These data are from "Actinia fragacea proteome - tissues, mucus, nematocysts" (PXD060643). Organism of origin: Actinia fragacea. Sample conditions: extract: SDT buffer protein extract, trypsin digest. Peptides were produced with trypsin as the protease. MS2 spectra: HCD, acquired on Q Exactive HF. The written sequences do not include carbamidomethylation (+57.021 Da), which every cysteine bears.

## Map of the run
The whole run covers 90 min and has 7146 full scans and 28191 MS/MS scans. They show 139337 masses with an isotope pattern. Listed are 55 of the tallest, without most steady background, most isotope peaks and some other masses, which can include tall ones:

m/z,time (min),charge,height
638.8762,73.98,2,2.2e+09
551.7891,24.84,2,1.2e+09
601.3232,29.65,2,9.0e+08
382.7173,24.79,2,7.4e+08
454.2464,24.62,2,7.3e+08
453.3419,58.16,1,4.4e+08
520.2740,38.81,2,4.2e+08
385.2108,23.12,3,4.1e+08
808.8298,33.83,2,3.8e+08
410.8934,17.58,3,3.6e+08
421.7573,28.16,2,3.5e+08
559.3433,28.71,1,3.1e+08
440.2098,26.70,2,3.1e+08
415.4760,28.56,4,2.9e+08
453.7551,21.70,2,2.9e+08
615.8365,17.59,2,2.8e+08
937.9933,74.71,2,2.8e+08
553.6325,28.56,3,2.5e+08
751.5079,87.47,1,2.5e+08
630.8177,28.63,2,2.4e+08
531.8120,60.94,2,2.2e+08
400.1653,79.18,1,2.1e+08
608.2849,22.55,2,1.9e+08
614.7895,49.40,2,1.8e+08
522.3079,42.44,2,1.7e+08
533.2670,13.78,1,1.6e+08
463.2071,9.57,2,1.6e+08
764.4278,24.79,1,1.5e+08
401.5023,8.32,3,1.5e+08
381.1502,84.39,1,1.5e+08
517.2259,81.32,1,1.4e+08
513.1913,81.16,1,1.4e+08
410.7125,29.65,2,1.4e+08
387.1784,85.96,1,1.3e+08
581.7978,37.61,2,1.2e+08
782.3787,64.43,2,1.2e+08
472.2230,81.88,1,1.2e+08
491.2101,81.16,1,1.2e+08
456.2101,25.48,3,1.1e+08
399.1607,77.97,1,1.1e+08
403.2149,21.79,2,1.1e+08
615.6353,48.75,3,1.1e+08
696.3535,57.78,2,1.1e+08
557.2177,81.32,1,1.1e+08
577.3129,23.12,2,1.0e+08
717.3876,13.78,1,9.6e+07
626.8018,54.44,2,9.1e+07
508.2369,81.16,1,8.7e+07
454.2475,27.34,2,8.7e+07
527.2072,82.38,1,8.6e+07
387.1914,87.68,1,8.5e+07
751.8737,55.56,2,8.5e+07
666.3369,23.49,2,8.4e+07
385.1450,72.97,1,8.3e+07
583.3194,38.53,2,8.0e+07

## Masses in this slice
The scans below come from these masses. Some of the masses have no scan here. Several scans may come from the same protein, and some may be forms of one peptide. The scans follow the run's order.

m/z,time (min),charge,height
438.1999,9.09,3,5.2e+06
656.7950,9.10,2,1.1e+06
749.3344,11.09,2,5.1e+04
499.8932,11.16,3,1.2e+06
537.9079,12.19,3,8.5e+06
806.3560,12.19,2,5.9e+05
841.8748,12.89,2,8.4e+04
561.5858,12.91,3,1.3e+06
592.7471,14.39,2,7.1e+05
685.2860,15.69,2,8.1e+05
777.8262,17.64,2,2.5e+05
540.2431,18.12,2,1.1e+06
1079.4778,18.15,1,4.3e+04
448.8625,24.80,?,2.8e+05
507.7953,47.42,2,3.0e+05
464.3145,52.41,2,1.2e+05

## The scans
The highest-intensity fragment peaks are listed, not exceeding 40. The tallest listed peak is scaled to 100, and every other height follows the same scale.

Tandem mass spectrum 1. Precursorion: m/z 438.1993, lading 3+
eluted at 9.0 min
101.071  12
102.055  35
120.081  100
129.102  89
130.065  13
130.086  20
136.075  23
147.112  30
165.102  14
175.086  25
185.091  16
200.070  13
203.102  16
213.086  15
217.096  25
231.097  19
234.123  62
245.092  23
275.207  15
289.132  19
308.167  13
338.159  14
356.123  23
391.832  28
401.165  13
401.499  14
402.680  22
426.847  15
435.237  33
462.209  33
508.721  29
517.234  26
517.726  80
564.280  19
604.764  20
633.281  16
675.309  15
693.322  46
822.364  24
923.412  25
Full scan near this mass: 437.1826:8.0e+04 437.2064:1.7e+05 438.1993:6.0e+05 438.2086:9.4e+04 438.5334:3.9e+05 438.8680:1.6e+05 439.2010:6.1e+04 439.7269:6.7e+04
Candidate: NFQTEEECKK - confident, 99%
Protein: BPTI/Kunitz domain-containing protein-like (LOC116302195, A0A6P8IKU1, Actinia tenebrosa)
Fragment annotation:
101.071  imm Q
102.055  imm E
120.081  imm F
129.102  y1-18
130.086  y1-17
147.112  y1
203.102  int(TE-28)
213.086  int(TE-18)
231.097  int(TE)
234.123  a2
245.092  b2-17
275.207  y2
289.132  int(CK)
338.159  y5-18^2+
402.680  y6-18^2+
435.237  y3
462.209  y7^2+
517.234  y8-18^2+
517.726  y8-17^2+
564.280  y4
675.309  y5-18
693.322  y5
822.364  y6
923.412  y7

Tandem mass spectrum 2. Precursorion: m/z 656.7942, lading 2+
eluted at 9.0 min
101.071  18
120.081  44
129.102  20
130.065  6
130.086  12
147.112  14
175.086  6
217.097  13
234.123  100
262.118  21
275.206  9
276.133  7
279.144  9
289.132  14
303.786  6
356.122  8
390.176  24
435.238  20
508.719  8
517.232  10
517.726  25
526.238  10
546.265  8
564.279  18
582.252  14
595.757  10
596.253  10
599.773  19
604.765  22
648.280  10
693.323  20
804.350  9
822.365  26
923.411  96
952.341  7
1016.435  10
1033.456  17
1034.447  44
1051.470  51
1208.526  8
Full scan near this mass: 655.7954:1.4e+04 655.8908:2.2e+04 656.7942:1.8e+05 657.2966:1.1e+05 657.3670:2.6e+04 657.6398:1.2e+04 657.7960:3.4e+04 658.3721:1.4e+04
The same neutral mass as scan 1, at another charge and at about the same time. Recurring here: that scan's y1, y2, y3, y4, y5, y6 and y7.
Candidate: NFQTEEECKK - confident, 99%
Protein: BPTI/Kunitz domain-containing protein-like (LOC116302195, A0A6P8IKU1, Actinia tenebrosa)
Fragment annotation:
101.071  imm Q
120.081  imm F
129.102  y1-18
130.086  y1-17
147.112  y1
234.123  a2
262.118  b2
275.206  y2
276.133  int(FQ)
289.132  int(CK)
390.176  b3
435.238  y3
517.232  y8-18^2+
517.726  y8-17^2+
526.238  y8^2+
546.265  y4-18
564.279  y4
599.773  y9^2+
648.280  prec-17^2+
693.323  y5
804.350  y6-18
822.365  y6
923.411  y7
1033.456  y8-18
1034.447  y8-17
1051.470  y8

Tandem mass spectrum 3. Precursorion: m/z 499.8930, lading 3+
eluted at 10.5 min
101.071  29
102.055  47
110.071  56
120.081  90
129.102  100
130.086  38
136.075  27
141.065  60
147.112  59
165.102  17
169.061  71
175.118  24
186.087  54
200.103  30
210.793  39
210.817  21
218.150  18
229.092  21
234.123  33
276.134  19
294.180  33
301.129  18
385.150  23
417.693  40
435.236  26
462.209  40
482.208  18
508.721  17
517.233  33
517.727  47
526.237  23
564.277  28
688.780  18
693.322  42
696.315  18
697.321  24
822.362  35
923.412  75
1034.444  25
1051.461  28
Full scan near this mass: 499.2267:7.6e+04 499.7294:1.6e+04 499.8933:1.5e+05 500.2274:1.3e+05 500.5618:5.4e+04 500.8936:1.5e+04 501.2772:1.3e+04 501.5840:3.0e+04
Against scan 1, this peptide measures about 185.08 Da heavier. Recurring here: that scan's y1, y3, y4, y5, y6, y7 and y7^2+.
Candidate: ANNFQTEEECKK - confident, 99%
Protein: BPTI/Kunitz domain-containing protein-like (LOC116302195, A0A6P8IKU1, Actinia tenebrosa)
Fragment annotation:
101.071  imm Q
102.055  imm E
120.081  imm F
129.102  y1-18
130.086  y1-17
147.112  y1
169.061  b2-17
186.087  b2
229.092  int(NN)
276.134  int(FQ)
435.236  y3
462.209  y7^2+
517.233  y8-18^2+
517.727  y8-17^2+
526.237  y8^2+
564.277  y4
693.322  y5
822.362  y6
923.412  y7
1034.444  y8-17
1051.461  y8

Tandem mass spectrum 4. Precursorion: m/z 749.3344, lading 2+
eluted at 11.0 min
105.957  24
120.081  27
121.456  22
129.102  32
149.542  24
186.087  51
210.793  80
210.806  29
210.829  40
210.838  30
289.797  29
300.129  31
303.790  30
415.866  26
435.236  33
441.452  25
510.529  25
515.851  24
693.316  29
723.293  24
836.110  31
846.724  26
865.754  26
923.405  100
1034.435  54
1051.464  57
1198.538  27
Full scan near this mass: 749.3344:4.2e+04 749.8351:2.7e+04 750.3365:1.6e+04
Same neutral mass as scan 3, in a different charge state and at about the same time. Shared peaks include scan 3's b2, y3, y5, y7 and y8.
Candidate: ANNFQTEEECKK - confident, 99%
Protein: BPTI/Kunitz domain-containing protein-like (LOC116302195, A0A6P8IKU1, Actinia tenebrosa)
Fragment annotation:
120.081  imm F
129.102  y1-18
186.087  b2
300.129  b3
435.236  y3
693.316  y5
923.405  y7
1034.435  y8-17
1051.464  y8
1198.538  y9

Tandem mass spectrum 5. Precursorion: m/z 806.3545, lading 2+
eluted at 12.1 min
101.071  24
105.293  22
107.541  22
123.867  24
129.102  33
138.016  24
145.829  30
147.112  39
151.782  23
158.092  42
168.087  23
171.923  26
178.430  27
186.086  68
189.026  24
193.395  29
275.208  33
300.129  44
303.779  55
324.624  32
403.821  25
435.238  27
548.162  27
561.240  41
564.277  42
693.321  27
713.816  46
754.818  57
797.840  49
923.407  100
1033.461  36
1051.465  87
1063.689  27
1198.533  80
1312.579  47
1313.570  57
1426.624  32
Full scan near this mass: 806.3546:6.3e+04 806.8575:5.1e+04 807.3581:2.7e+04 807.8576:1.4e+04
Against scan 3, the neutral mass is about 114.04 Da heavier. The peaks in common include that scan's y1, y3, y4, y5, y7 and y8. Moved by the same mass: scan 3's b2 to 300.129 (b3 here).
Candidate: NANNFQTEEECKK - confident, 99%
Protein: BPTI/Kunitz domain-containing protein-like (LOC116302195, A0A6P8IKU1, Actinia tenebrosa)
Fragment annotation:
101.071  imm Q
129.102  y1-18
147.112  y1
158.092  a2
186.086  b2
275.208  y2
300.129  b3
435.238  y3
548.162  int(EEEC)
561.240  b5
564.277  y4
693.321  y5
713.816  y11^2+
797.840  prec-17^2+
923.407  y7
1033.461  y8-18
1051.465  y8
1198.533  y9
1312.579  y10
1426.624  y11

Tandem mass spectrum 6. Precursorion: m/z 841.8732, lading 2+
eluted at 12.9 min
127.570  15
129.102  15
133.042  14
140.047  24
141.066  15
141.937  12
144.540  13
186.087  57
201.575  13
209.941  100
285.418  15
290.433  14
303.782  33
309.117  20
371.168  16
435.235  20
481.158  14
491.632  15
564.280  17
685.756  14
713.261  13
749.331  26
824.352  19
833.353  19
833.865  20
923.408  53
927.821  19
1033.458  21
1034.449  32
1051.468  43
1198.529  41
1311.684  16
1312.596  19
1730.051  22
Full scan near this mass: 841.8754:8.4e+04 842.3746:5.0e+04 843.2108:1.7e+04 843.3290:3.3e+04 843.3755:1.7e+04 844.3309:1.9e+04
Compared with scan 5, this peptide measures about 71.04 Da heavier. Shared peaks include scan 5's y3, y4, y7, y8, y9 and y10. Moved by the same mass, divided by the ion's charge: scan 5's b3 to 371.168 (b4 here), y11^2+ to 749.331 (y12^2+ here).
Candidate: ANANNFQTEEECKK - confident, 99%
Protein: BPTI/Kunitz domain-containing protein-like (LOC116302195, A0A6P8IKU1, Actinia tenebrosa)
Fragment annotation:
129.102  y1-18
133.042  imm C(cam)
186.087  b2
371.168  b4
435.235  y3
564.280  y4
749.331  y12^2+
833.353  prec-17^2+
923.408  y7
1033.458  y8-18
1034.449  y8-17
1051.468  y8
1198.529  y9
1312.596  y10

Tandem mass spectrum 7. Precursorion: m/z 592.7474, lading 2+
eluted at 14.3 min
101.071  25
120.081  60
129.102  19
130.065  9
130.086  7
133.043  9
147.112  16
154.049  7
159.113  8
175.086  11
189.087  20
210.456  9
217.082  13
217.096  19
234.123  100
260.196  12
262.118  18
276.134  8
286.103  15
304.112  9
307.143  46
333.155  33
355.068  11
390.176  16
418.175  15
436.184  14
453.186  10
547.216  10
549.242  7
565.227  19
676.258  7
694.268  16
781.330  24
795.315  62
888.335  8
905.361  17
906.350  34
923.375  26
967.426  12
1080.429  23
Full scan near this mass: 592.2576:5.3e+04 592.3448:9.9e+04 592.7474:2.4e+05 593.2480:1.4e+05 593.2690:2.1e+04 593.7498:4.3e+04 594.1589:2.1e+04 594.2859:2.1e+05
Compared with scan 2, the neutral mass is about 128.09 Da lighter. Shared peaks include that scan's b2, b3 and y1. Moved by the same mass: scan 2's y3 to 307.143 (y2 here), y4 to 436.184 (y3 here), y5 to 565.227 (y4 here), y6 to 694.268 (y5 here), y7 to 795.315 (y6 here).
Candidate: NFQTEEECK - confident, 99%
Protein: BPTI/Kunitz domain-containing protein-like (LOC116302195, A0A6P8IKU1, Actinia tenebrosa)
Fragment annotation:
101.071  imm Q
120.081  imm F
129.102  y1-18
130.086  y1-17
133.043  imm C(cam)
147.112  y1
234.123  a2
262.118  b2
276.134  int(FQ)
307.143  y2
390.176  b3
418.175  y3-18
436.184  y3
453.186  y7-18^2+
547.216  y4-18
565.227  y4
676.258  y5-18
694.268  y5
795.315  y6
905.361  y7-18
906.350  y7-17
923.375  y7

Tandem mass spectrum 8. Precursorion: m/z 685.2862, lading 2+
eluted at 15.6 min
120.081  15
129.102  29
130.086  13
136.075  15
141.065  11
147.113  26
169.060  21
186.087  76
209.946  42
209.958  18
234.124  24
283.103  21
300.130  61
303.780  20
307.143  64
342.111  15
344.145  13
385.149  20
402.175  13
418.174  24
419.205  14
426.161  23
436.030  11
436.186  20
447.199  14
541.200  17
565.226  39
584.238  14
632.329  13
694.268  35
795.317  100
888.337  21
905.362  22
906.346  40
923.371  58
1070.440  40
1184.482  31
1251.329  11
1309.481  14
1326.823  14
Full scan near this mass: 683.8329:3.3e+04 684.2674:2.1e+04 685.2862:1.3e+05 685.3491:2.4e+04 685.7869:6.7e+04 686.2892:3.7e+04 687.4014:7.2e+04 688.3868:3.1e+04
Relative to scan 4, the neutral mass is about 128.10 Da lighter. Recurring here: that scan's b2 and b3. Moved by the same mass: that scan's y3 to 307.143 (y2 here), y5 to 565.226 (y4 here), y7 to 795.317 (y6 here), y8 to 923.371 (y7 here), y9 to 1070.440 (y8 here).
Candidate: ANNFQTEEECK - confident, 99%
Protein: BPTI/Kunitz domain-containing protein-like (LOC116302195, A0A6P8IKU1, Actinia tenebrosa)
Fragment annotation:
120.081  imm F
129.102  y1-18
130.086  y1-17
147.113  y1
169.060  b2-17
186.087  b2
283.103  b3-17
300.130  b3
307.143  y2
418.174  y3-18
419.205  a4
436.186  y3
447.199  b4
565.226  y4
584.238  y9-17^2+
694.268  y5
795.317  y6
905.362  y7-18
906.346  y7-17
923.371  y7
1070.440  y8
1184.482  y9

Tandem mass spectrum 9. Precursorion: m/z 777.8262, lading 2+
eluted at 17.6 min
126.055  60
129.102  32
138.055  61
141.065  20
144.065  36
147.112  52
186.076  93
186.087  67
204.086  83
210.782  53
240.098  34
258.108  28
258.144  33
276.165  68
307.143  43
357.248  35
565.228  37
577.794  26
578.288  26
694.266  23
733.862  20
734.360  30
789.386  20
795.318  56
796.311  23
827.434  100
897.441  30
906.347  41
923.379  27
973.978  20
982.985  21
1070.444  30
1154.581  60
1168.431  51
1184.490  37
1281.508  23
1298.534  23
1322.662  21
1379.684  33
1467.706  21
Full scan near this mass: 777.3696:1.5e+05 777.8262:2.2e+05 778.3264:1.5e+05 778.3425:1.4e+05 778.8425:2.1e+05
Compared with scan 6, the neutral mass is about 128.09 Da lighter. Shared peaks include scan 6's b2. Shifted by that mass: that scan's y3 to 307.143 (y2 here), y7 to 795.318 (y6 here), y8 to 923.379 (y7 here), y9 to 1070.444 (y8 here), y10 to 1184.490 (y9 here).
Candidate: ANANNFQTEEECK - confident, 99%
Protein: BPTI/Kunitz domain-containing protein-like (LOC116302195, A0A6P8IKU1, Actinia tenebrosa)
Fragment annotation:
129.102  y1-18
147.112  y1
186.087  b2
240.098  b3-17
307.143  y2
565.228  y4
694.266  y5
795.318  y6
906.347  y7-17
923.379  y7
1070.444  y8
1184.490  y9
1281.508  y10-17
1298.534  y10

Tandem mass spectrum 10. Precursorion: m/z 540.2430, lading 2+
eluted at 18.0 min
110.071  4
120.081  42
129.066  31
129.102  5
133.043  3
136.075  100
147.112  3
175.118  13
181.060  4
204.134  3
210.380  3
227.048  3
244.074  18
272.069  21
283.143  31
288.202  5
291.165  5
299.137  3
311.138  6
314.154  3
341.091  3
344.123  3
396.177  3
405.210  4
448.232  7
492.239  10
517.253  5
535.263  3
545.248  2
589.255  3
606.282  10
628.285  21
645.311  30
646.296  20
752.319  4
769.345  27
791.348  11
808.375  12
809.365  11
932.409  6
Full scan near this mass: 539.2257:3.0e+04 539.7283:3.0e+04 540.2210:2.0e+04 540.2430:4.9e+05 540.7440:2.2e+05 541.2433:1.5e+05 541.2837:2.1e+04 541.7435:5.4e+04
Candidate: FYYNSNSGK - confident, 99%
Protein: BPTI/Kunitz domain-containing protein-like (LOC116302195, A0A6P8IKU1, Actinia tenebrosa)
Fragment annotation:
120.081  imm F
129.102  y1-18
136.075  imm Y
147.112  y1
204.134  y2
283.143  a2
291.165  y3
311.138  b2
405.210  y4
492.239  y5
589.255  y6-17
606.282  y6
752.319  y7-17
769.345  y7
932.409  y8

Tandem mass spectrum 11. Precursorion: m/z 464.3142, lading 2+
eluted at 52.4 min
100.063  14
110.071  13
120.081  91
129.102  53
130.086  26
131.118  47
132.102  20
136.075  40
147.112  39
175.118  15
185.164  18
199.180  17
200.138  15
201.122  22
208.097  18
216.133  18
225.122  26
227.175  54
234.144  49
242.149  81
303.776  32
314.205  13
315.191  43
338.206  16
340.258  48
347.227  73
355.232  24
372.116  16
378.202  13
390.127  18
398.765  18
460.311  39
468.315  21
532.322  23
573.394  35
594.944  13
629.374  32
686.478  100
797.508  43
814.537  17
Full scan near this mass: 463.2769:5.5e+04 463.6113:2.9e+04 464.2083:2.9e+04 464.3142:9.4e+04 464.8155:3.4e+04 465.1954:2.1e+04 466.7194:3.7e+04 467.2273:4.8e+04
Candidate: IQLLIISK - confident, 99%
Protein: Uncharacterized protein LOC116307463 (LOC116307463, A0A6P8J9S9, Actinia tenebrosa)
Fragment annotation:
129.102  y1-18
130.086  y1-17
147.112  y1
199.180  int(LL-28)
201.122  int(IS)
216.133  y2-18
225.122  b2-17
227.175  int(LL)
234.144  y2
242.149  b2
314.205  int(IIS)
338.206  b3-17
340.258  int(LLI)
347.227  y3
355.232  b3
398.765  y7-18^2+
460.311  y4
468.315  b4
573.394  y5
686.478  y6
797.508  y7-17
814.537  y7

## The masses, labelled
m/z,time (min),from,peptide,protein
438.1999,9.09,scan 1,NFQTEEECKK,BPTI/Kunitz domain-containing protein-like (A0A6P8IKU1)
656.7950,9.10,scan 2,NFQTEEECKK,BPTI/Kunitz domain-containing protein-like (A0A6P8IKU1)
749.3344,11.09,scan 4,ANNFQTEEECKK,BPTI/Kunitz domain-containing protein-like (A0A6P8IKU1)
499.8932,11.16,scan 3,ANNFQTEEECKK,BPTI/Kunitz domain-containing protein-like (A0A6P8IKU1)
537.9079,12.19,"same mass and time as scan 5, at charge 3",NANNFQTEEECKK,BPTI/Kunitz domain-containing protein-like (A0A6P8IKU1)
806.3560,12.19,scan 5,NANNFQTEEECKK,BPTI/Kunitz domain-containing protein-like (A0A6P8IKU1)
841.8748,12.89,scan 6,ANANNFQTEEECKK,BPTI/Kunitz domain-containing protein-like (A0A6P8IKU1)
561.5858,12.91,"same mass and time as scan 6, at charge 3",ANANNFQTEEECKK,BPTI/Kunitz domain-containing protein-like (A0A6P8IKU1)
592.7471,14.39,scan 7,NFQTEEECK,BPTI/Kunitz domain-containing protein-like (A0A6P8IKU1)
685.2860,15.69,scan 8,ANNFQTEEECK,BPTI/Kunitz domain-containing protein-like (A0A6P8IKU1)
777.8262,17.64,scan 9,ANANNFQTEEECK,BPTI/Kunitz domain-containing protein-like (A0A6P8IKU1)
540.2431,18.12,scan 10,FYYNSNSGK,BPTI/Kunitz domain-containing protein-like (A0A6P8IKU1)
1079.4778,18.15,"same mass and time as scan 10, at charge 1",FYYNSNSGK,BPTI/Kunitz domain-containing protein-like (A0A6P8IKU1)
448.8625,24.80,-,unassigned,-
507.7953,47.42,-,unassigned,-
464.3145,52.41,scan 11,IQLLIISK,Uncharacterized protein LOC116307463 (A0A6P8J9S9)

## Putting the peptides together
- Scans 1, 2, 3, 4, 5, 6, 7, 8, 9 and 10: 8 peptides of BPTI/Kunitz domain-containing protein-like (LOC116302195, A0A6P8IKU1, Actinia tenebrosa). These scans cover residues 58-66, 78-90 and 144-157 of its 160 residues.